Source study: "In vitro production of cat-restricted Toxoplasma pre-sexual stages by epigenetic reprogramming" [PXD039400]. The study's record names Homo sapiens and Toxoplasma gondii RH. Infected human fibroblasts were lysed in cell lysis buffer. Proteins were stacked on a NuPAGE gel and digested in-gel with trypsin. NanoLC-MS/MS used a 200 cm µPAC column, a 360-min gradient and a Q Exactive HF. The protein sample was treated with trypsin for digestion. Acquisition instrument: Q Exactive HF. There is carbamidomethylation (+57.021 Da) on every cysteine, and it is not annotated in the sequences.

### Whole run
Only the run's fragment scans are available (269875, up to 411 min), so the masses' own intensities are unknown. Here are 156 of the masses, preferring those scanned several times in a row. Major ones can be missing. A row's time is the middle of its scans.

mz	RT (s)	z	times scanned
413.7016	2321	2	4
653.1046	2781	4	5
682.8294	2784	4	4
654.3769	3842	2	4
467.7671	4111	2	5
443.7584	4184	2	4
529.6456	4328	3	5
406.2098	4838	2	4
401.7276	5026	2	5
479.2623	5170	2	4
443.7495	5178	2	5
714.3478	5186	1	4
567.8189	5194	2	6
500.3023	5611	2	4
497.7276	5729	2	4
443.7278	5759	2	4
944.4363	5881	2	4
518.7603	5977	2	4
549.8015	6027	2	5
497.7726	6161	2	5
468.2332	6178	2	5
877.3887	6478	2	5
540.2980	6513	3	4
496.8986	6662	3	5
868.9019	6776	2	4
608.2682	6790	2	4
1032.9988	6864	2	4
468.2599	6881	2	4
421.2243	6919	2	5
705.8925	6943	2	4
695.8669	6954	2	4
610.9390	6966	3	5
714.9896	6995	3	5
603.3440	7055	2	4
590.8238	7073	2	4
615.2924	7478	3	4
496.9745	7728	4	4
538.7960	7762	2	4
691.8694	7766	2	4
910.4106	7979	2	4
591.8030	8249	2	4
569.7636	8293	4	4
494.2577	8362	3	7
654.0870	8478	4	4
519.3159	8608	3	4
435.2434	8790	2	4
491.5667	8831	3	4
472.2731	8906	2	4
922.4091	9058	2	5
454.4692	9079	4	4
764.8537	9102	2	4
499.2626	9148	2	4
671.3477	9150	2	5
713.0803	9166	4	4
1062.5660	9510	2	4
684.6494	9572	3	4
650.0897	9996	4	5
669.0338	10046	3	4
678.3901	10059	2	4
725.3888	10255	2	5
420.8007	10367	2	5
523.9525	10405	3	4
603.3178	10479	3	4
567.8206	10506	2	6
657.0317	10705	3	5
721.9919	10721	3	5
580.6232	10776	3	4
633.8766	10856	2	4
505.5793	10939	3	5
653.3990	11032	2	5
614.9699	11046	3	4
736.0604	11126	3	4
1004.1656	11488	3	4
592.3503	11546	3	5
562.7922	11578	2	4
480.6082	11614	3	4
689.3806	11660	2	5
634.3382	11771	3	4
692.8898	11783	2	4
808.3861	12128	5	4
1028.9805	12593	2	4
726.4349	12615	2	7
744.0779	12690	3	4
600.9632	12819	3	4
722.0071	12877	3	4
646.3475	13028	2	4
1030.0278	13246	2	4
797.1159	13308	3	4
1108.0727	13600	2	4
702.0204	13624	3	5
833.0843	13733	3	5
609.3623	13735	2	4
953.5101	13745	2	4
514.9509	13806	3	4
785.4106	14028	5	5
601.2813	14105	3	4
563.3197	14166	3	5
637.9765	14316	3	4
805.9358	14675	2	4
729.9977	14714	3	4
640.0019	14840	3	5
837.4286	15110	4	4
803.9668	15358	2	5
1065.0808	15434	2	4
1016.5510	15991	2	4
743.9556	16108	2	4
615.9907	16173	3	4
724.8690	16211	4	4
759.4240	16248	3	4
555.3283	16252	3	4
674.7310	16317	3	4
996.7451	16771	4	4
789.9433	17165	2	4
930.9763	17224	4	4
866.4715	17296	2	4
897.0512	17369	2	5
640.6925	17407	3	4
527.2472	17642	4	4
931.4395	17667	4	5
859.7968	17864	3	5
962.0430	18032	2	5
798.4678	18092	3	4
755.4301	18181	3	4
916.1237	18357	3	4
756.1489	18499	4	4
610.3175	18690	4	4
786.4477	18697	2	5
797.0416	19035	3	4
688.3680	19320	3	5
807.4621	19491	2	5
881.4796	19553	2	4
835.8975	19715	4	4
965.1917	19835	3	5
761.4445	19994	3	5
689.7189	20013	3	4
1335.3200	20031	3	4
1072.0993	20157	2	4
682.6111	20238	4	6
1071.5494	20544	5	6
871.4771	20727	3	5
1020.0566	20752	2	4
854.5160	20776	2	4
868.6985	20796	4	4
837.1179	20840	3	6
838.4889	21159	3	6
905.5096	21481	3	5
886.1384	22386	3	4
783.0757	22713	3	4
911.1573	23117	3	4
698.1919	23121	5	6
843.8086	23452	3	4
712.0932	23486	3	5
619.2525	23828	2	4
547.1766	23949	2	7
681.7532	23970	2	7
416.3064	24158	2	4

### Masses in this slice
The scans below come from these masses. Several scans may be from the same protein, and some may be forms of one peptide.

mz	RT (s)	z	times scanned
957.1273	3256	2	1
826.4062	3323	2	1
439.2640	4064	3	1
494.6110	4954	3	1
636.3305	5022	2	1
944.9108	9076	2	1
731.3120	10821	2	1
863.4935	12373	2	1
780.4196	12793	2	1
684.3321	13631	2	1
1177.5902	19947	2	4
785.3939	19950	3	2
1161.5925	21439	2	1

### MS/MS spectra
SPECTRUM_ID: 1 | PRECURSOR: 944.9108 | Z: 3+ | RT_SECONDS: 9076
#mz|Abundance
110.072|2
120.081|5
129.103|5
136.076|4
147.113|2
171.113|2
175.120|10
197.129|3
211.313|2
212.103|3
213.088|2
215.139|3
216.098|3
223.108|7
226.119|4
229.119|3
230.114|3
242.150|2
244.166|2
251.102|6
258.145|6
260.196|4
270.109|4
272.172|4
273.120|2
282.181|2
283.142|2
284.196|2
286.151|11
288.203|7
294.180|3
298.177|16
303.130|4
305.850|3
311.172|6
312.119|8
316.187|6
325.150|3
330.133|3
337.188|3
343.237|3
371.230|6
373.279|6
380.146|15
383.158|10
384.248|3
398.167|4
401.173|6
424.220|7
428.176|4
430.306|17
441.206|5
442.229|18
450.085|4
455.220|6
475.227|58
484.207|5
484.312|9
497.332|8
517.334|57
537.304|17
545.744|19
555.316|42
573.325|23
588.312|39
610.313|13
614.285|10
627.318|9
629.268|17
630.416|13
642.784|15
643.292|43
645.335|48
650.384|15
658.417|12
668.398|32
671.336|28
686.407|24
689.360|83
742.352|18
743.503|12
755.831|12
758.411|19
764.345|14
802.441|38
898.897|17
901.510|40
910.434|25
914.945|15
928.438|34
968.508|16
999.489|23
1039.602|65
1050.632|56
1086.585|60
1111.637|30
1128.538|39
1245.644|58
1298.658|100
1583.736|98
Fragment ions: -
Rank 1: unidentified

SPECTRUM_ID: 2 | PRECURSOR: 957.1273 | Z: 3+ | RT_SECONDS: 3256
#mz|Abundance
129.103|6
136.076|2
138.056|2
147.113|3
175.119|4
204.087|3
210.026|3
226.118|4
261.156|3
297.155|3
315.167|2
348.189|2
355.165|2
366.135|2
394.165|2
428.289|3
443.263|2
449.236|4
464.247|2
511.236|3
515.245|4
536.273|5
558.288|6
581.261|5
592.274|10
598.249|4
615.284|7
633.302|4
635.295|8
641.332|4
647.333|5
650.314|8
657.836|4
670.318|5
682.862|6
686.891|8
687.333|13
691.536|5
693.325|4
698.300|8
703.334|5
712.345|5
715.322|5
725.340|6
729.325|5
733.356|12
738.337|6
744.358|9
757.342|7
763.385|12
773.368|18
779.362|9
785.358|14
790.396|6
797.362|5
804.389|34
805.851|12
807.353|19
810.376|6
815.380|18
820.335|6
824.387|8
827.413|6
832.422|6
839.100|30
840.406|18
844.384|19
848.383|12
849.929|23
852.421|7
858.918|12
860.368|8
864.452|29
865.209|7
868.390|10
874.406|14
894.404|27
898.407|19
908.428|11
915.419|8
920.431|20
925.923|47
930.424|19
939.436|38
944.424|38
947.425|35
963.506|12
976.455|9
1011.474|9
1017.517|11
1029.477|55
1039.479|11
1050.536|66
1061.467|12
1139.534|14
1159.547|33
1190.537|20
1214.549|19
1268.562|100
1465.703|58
Fragment ions: 129.103 -> y1-H2O | 147.113 -> y1 | 261.156 -> y2 | 297.155 -> b4-H2O | 315.167 -> b4 | 348.189 -> y3 | 443.263 -> b5 | 449.236 -> y4 | 515.245 -> b10 2+ | 536.273 -> y5 | 558.288 -> b6 | 647.333 -> y12 2+ | 650.314 -> y6 | 687.333 -> b7 | 693.325 -> b13-H2O 2+ | 733.356 -> y14 2+ | 763.385 -> y7 | 864.452 -> y8 | 920.431 -> y17 2+ | 930.424 -> b9 | 944.424 -> b18-H2O 2+ | 963.506 -> y9 | 1011.474 -> b10-H2O | 1029.477 -> b10 | 1050.536 -> y10 | 1465.703 -> y14
Rank 1: AAATKDEENVCTIGDDKSVTLNSTSNK at M+1
P(correct): 99%
From: SAG-related sequence SRS55M (TGRH88_049030, A0A7J6JXL8, Toxoplasma gondii)

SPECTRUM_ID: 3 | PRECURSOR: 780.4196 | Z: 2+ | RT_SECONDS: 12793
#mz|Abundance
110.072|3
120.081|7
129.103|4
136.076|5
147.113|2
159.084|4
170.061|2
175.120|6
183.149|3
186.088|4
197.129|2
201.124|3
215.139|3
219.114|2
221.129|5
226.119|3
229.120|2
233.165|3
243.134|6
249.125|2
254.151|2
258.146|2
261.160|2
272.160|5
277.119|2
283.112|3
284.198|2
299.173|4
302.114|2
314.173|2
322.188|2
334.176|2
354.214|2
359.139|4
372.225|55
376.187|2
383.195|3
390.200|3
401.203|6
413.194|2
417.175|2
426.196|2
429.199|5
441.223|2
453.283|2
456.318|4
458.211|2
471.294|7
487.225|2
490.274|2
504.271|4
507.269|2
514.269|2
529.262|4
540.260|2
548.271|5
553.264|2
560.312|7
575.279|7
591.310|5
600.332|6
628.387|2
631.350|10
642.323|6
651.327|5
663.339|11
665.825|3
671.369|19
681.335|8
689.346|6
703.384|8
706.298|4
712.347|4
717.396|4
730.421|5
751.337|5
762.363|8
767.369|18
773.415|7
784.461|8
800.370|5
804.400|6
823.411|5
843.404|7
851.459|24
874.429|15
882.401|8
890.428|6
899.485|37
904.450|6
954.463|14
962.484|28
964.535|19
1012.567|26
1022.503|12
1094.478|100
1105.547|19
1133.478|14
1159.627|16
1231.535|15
Fragment ions: 120.081 -> Imm-F | 129.103 -> y1-H2O | 147.113 -> y1 | 201.124 -> y2-NH3 | 226.119 -> int(PGA) | 254.151 -> b3-H2O | 258.146 -> y3-NH3 | 272.160 -> b3 | 314.173 -> int(ALE) | 354.214 -> y4-H2O | 372.225 -> y4 | 376.187 -> int(FID) | 383.195 -> b4-H2O | 390.200 -> int(LEF) | 401.203 -> b4 | 429.199 -> int(DIAE) | 471.294 -> y5 | 548.271 -> b5 | 600.332 -> y6 | 671.369 -> y7 | 784.461 -> y8 | 899.485 -> y9 | 1012.567 -> y10 | 1159.627 -> y11
Rank 1: SALEFIDIAEVPGAK
P(correct): 99%
From: DNA helicase (TGRH88_081570, A0A7J6K6N5, Toxoplasma gondii)

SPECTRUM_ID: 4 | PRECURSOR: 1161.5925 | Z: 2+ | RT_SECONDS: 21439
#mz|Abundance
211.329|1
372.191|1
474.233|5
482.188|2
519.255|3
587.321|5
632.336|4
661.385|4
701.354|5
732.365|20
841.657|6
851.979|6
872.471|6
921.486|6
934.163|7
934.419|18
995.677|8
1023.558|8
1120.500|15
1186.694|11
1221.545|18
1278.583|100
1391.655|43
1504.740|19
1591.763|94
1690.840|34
Fragment ions: 519.255 -> b5 | 632.336 -> b6 | 732.365 -> y8 | 934.419 -> y10 | 1120.500 -> y11 | 1221.545 -> y12 | 1278.583 -> y13 | 1391.655 -> y14 | 1504.740 -> y15 | 1591.763 -> y16 | 1690.840 -> y17
Rank 1: FSGNLLVSLLGTWSDTSSGGPAR
P(correct): 90%
From: Protein transport protein Sec61 subunit alpha isoform 1 (SEC61A1, P61619, Homo sapiens)

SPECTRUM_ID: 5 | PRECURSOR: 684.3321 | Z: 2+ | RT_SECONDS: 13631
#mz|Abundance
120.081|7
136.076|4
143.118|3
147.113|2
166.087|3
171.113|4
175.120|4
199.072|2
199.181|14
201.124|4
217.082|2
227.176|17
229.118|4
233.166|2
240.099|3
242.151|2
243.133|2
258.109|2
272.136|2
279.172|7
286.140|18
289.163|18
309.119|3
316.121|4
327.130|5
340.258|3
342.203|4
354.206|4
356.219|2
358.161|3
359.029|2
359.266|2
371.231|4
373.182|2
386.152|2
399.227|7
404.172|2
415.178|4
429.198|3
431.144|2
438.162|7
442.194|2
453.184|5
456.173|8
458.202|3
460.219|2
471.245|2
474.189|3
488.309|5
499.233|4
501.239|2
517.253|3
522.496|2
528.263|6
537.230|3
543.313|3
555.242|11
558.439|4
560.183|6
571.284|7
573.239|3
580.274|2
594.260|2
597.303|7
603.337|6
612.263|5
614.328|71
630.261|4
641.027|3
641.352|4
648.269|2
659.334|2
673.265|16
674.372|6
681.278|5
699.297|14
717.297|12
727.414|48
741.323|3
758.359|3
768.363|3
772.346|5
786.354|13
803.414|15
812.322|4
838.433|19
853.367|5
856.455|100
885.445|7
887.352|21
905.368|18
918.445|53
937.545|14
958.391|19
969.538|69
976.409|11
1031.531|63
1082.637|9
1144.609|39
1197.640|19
Fragment ions: 120.081 -> Imm-F | 166.087 -> y1 | 240.099 -> b2-H2O | 258.109 -> b2 | 279.172 -> y2 | 327.130 -> b3-H2O | 456.173 -> b4-H2O | 474.189 -> b4 | 555.242 -> b5-H2O | 612.263 -> b6-H2O | 699.297 -> b7-H2O | 717.297 -> b7 | 887.352 -> b9-H2O | 905.368 -> b9 | 958.391 -> b10-H2O | 976.409 -> b10
Rank 1: EQSEVGSMGALLF
P(correct): 99%
From: Protein transport protein Sec61 subunit alpha isoform 1 (SEC61A1, P61619, Homo sapiens)
Probable second peptide in the scan: GLDLLELPIDNR (2+), giving 171.113 -> b2 | 175.120 -> y1 | 286.140 -> b3 | 289.163 -> y2 | 399.227 -> b4 | 614.328 -> y5 | 641.352 -> b6 | 727.414 -> y6 | 856.455 -> y7 | 969.538 -> y8

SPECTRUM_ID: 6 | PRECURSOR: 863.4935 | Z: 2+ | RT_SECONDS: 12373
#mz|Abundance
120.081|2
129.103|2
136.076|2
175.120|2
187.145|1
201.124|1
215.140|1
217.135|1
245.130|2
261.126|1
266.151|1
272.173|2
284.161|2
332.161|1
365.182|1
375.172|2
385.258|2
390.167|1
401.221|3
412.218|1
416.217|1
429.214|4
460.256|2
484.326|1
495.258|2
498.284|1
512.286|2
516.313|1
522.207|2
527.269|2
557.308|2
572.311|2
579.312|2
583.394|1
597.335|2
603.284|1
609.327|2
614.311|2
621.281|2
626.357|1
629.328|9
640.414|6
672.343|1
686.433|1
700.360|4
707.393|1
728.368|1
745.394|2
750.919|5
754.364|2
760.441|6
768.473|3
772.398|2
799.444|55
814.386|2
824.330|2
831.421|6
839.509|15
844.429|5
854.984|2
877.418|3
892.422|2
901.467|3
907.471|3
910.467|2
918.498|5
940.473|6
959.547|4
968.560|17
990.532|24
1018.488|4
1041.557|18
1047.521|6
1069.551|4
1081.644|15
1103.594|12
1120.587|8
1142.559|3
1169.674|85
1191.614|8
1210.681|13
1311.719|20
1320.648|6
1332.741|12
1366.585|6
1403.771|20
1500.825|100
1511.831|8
Fragment ions: 175.120 -> y1 | 187.145 -> a2 | 215.140 -> b2 | 272.173 -> y2 | 284.161 -> b3-H2O | 385.258 -> y3 | 484.326 -> y4 | 516.313 -> b5 | 583.394 -> y5 | 597.335 -> y11-NH3 2+ | 640.414 -> y6 | 768.473 -> y7 | 839.509 -> y8 | 854.984 -> p-NH3 2+ | 968.560 -> y9 | 1069.551 -> b10-NH3 | 1081.644 -> y10 | 1210.681 -> y11 | 1311.719 -> y12 | 1511.831 -> y14
Rank 1: TLSLTELEAQGVVLPR
P(correct): 99%
From: DNA helicase (TGRH88_081570, A0A7J6K6N5, Toxoplasma gondii)

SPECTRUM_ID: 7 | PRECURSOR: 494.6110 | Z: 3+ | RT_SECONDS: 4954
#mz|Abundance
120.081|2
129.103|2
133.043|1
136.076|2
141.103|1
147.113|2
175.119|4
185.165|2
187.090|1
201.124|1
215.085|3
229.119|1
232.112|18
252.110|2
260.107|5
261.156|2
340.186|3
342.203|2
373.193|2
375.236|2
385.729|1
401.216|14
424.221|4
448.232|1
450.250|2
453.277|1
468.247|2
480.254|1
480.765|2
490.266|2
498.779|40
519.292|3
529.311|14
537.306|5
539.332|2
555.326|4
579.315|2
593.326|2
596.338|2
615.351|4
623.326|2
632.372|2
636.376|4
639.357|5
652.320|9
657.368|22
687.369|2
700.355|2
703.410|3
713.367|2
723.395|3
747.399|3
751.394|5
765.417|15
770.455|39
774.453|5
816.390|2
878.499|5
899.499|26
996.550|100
Fragment ions: 133.043 -> a1 | 175.119 -> y1 | 232.112 -> a2 | 260.107 -> b2 | 340.186 -> int(LPE) | 373.193 -> b3 | 385.729 -> y6 2+ | 401.216 -> y3 | 450.250 -> y7 2+ | 468.247 -> int(PEIQ) | 490.266 -> y8-NH3 2+ | 498.779 -> y8 2+ | 529.311 -> y4 | 555.326 -> y9 2+ | 596.338 -> int(PEIQK) | 639.357 -> y5-H2O | 657.368 -> y5 | 770.455 -> y6 | 899.499 -> y7 | 996.550 -> y8
Rank 1: CVILPEIQKPER
P(correct): 99%
From: Protein transport protein Sec61 subunit alpha isoform 1 (SEC61A1, P61619, Homo sapiens)

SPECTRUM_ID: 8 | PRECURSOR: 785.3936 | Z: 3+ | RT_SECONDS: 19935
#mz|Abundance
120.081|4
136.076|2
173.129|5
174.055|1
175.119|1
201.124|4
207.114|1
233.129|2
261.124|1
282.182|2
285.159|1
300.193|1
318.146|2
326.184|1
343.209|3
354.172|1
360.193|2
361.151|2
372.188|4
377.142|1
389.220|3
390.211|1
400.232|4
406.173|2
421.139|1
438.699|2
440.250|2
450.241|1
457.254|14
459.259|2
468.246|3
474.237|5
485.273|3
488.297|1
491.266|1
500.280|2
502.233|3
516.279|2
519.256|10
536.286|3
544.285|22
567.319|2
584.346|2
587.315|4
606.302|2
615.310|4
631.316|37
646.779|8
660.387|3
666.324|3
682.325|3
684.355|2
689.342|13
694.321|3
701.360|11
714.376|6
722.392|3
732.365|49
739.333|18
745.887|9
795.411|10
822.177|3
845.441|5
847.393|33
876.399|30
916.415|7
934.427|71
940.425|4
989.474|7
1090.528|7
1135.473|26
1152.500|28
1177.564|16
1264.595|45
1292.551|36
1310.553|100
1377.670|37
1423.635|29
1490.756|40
Against scan 4, the neutral mass is about 31.99 Da heavier. The peaks in common include that scan's b5, y8 and y10. Shifted by that mass: scan 4's y11 to 1152.500, y13 to 1310.553, y14 to 1423.635.
Fragment ions: 120.081 -> Imm-F | 173.129 -> int(SL-CO) | 175.119 -> y1 | 201.124 -> int(SL) | 207.114 -> a2 | 282.182 -> int(LVS-H2O) | 300.193 -> int(LVS) | 326.184 -> y3-NH3 | 343.209 -> y3 | 372.188 -> int(SGNL) | 400.232 -> y4 | 406.173 -> b4 | 421.139 -> int(W[Dioxidation]SD) | 457.254 -> y5 | 491.266 -> a5 | 502.233 -> b5-NH3 | 519.256 -> b5 | 544.285 -> y6 | 615.310 -> b6-NH3 | 631.316 -> y7 | 646.779 -> y13-H2O 2+ | 714.376 -> b7-NH3 | 732.365 -> y8 | 847.393 -> y9 | 916.415 -> y10-H2O | 934.427 -> y10 | 1135.473 -> y11-NH3 | 1152.500 -> y11 | 1292.551 -> y13-H2O | 1310.553 -> y13 | 1423.635 -> y14 | 1490.756 -> b14-NH3
Rank 1: FSGNLLVSLLGTW[Dioxidation]SDTSSGGPAR
P(correct): 90%
From: Protein transport protein Sec61 subunit alpha isoform 1 (SEC61A1, P61619, Homo sapiens)

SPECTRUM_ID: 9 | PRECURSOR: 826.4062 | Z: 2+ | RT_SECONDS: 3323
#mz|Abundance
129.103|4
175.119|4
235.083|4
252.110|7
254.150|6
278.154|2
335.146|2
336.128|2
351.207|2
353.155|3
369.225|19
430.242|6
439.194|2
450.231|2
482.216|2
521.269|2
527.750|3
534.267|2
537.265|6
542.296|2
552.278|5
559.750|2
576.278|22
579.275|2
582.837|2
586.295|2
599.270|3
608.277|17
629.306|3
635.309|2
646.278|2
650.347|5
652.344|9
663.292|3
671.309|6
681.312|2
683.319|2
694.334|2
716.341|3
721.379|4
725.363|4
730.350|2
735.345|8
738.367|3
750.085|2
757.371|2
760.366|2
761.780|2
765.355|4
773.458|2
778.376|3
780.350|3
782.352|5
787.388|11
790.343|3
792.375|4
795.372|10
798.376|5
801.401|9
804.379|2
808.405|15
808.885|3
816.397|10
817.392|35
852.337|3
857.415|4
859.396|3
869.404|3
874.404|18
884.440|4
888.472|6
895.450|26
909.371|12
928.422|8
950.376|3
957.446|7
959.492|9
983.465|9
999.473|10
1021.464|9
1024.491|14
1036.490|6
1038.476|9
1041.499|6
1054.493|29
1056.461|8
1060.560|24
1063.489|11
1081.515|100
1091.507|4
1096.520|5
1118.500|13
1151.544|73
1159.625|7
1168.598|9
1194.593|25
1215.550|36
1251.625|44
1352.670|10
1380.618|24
Fragment ions: 175.119 -> y1 | 439.194 -> b6-H2O | 450.231 -> y4 | 537.265 -> y5 | 552.278 -> b7-H2O | 650.347 -> y6 | 721.379 -> y7 | 725.363 -> y15 2+ | 808.405 -> y8 | 817.392 -> p-NH3 2+ | 895.450 -> y9 | 1024.491 -> y10 | 1063.489 -> y11-H2O | 1081.515 -> y11 | 1096.520 -> b13-H2O | 1194.593 -> y12 | 1251.625 -> y13 | 1352.670 -> y14
Rank 1: GSGPTGLGESSALSSSTR at M+1
P(correct): 99%
From: DNA helicase (TGRH88_081570, A0A7J6K6N5, Toxoplasma gondii)

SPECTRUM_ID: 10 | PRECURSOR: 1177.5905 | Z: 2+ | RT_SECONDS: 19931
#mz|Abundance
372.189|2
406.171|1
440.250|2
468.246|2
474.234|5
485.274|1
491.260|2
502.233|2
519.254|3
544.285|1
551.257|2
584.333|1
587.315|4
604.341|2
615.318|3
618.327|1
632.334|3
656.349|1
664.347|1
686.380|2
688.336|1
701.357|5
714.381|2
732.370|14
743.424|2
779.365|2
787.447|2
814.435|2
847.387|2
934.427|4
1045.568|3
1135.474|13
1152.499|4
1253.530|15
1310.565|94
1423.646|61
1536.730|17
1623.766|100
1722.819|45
The same neutral mass as scan 8, at another charge and at about the same time. Shared peaks include that scan's b5, y6, y8, y9, y10, y11, y13 and y14.
Fragment ions: 372.189 -> int(SGNL) | 406.171 -> b4 | 491.260 -> a5 | 502.233 -> b5-NH3 | 519.254 -> b5 | 544.285 -> y6 | 615.318 -> b6-NH3 | 632.334 -> b6 | 714.381 -> b7-NH3 | 732.370 -> y8 | 847.387 -> y9 | 934.427 -> y10 | 1135.474 -> y11-NH3 | 1152.499 -> y11 | 1253.530 -> y12 | 1310.565 -> y13 | 1423.646 -> y14 | 1536.730 -> y15 | 1623.766 -> y16 | 1722.819 -> y17
Rank 1: FSGNLLVSLLGTW[Dioxidation]SDTSSGGPAR
P(correct): 90%
From: Protein transport protein Sec61 subunit alpha isoform 1 (SEC61A1, P61619, Homo sapiens)

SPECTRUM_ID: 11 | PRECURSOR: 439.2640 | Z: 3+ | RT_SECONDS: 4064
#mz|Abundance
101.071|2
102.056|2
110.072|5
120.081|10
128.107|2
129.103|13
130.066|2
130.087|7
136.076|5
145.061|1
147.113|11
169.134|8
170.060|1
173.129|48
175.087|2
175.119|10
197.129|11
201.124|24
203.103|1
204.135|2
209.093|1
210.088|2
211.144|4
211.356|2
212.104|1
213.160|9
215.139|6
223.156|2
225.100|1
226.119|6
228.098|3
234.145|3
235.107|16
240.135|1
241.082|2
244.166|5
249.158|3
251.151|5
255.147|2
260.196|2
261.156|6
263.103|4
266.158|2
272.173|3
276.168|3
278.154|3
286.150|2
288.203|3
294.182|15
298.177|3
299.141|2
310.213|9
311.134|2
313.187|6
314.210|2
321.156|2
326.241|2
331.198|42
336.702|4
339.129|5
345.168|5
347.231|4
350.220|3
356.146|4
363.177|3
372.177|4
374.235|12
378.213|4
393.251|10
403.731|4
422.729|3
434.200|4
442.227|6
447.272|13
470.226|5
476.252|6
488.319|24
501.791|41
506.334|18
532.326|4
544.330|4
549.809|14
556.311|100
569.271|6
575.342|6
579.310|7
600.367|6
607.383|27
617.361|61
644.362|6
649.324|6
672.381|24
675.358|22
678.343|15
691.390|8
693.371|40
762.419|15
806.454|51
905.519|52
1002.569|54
Fragment ions: 101.071 -> Imm-Q | 110.072 -> Imm-H | 129.103 -> y1-H2O | 130.087 -> y1-NH3 | 147.113 -> y1 | 169.134 -> int(PV-CO) | 173.129 -> a2 | 197.129 -> int(PV) | 201.124 -> b2 | 211.144 -> int(LP) | 213.160 -> int(VL) | 223.156 -> int(LH-CO) | 226.119 -> int(PQ) | 234.145 -> y2 | 251.151 -> int(LH) | 310.213 -> int(VLP) | 313.187 -> y3-H2O | 314.210 -> b3 | 331.198 -> y3 | 350.220 -> int(VLH) | 363.177 -> int(HPQ) | 393.251 -> b4-H2O | 403.731 -> y7 2+ | 442.227 -> y4-NH3 | 447.272 -> int(PVLH) | 501.791 -> y9 2+ | 556.311 -> y5 | 672.381 -> int(PVLHPQ) | 675.358 -> y6-H2O | 693.371 -> y6 | 806.454 -> y7 | 905.519 -> y8 | 1002.569 -> y9
Rank 1: TVLPVLHPQPSK
P(correct): 99%
From: SAG-related sequence SRS55M (TGRH88_049030, A0A7J6JXL8, Toxoplasma gondii)

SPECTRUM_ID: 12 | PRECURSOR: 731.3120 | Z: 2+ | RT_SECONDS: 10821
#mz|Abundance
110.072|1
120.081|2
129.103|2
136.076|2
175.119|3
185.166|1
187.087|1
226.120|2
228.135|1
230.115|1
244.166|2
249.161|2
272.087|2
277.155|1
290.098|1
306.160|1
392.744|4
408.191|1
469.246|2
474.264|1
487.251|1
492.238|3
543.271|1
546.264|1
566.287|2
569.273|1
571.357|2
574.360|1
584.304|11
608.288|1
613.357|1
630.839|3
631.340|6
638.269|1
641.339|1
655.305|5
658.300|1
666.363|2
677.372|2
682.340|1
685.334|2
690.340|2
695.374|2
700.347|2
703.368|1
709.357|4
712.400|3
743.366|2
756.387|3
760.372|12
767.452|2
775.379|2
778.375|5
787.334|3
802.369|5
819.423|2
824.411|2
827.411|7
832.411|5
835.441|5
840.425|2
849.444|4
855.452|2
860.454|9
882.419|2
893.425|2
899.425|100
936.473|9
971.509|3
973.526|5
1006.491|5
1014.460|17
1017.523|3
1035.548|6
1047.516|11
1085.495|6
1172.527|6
Fragment ions: 120.081 -> Imm-F | 136.076 -> Imm-Y | 175.119 -> y1 | 272.087 -> b3-H2O | 290.098 -> b3 | 306.160 -> y2 | 408.191 -> int(PFY) | 492.238 -> y3 | 638.269 -> y4-NH3 | 655.305 -> y4 | 802.369 -> y5 | 899.425 -> y6 | 1014.460 -> y7 | 1085.495 -> y8 | 1172.527 -> y9
Rank 1: SSDSADPFYWMR
P(correct): 99%
From: Protein transport protein Sec61 subunit alpha isoform 1 (SEC61A1, P61619, Homo sapiens) (or a close relative)

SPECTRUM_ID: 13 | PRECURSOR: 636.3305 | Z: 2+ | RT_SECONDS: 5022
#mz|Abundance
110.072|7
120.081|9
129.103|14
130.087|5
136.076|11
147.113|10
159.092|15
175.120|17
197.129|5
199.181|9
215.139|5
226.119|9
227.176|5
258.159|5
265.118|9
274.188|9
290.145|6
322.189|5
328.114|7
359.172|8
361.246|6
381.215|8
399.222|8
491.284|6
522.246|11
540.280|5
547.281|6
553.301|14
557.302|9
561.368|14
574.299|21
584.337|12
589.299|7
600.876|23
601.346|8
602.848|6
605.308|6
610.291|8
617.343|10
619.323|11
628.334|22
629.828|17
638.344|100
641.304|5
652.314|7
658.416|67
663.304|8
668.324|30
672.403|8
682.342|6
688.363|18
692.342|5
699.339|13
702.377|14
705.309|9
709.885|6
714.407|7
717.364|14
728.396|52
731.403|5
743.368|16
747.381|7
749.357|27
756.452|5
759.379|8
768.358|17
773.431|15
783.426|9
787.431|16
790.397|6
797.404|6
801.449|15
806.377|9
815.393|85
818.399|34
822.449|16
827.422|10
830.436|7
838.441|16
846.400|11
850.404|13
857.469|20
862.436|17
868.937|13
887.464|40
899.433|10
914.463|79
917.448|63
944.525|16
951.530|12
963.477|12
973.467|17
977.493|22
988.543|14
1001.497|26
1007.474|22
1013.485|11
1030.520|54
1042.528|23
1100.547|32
Fragment ions: 175.120 -> y1 | 290.145 -> y2 | 589.299 -> y5 | 699.339 -> y6-H2O | 717.364 -> y6 | 846.400 -> y7 | 899.433 -> y8-H2O | 917.448 -> y8 | 1013.485 -> y9-NH3 | 1030.520 -> y9
Rank 1: QLLAEQLADDR
P(correct): 90%
From: Isoform A of Syntaxin-16 (STX16, O14662-2, Homo sapiens)
Probable second peptide in the scan: TAWVFDDKYK (2+), giving 147.113 -> y1 | 359.172 -> b3 | 553.301 -> y4 | 605.308 -> b5 | 668.324 -> y5 | 815.393 -> y6 | 914.463 -> y7 | 1100.547 -> y8

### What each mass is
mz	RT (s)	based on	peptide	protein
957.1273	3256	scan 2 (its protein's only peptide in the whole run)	AAATKDEENVCTIGDDKSVTLNSTSNK at M+1	SAG-related sequence SRS55M (A0A7J6JXL8) (rests on one peptide)
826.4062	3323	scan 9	GSGPTGLGESSALSSSTR at M+1	DNA helicase (A0A7J6K6N5)
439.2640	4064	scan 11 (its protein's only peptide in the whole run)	TVLPVLHPQPSK	SAG-related sequence SRS55M (A0A7J6JXL8) (rests on one peptide)
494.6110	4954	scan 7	CVILPEIQKPER	SEC61A1
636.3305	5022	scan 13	QLLAEQLADDR	STX16
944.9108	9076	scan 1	unknown	-
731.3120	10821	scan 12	SSDSADPFYWMR	SEC61A1 (or a close relative)
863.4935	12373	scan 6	TLSLTELEAQGVVLPR	DNA helicase (A0A7J6K6N5)
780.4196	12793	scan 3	SALEFIDIAEVPGAK	DNA helicase (A0A7J6K6N5)
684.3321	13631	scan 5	EQSEVGSMGALLF	SEC61A1
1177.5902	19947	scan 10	FSGNLLVSLLGTW[Dioxidation]SDTSSGGPAR	SEC61A1
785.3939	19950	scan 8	FSGNLLVSLLGTW[Dioxidation]SDTSSGGPAR	SEC61A1
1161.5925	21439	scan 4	FSGNLLVSLLGTWSDTSSGGPAR	SEC61A1

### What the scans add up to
- Scans 2 and 11: 2 peptides of SAG-related sequence SRS55M (TGRH88_049030, A0A7J6JXL8, Toxoplasma gondii). These scans cover residues 172-198 and 290-301 of its 395 residues.
- Scans 3, 6 and 9: 3 peptides of DNA helicase (TGRH88_081570, A0A7J6K6N5, Toxoplasma gondii). These scans cover residues 32-47, 429-446 and 906-920 of its 1307 residues.
- Scans 4, 5, 7, 8, 10 and 12: 4 peptides of Protein transport protein Sec61 subunit alpha isoform 1 (SEC61A1, P61619, Homo sapiens). These scans cover residues 13-24, 55-66, 312-334 and 464-476 of its 476 residues. 1 of the peptides could also come from a close relative.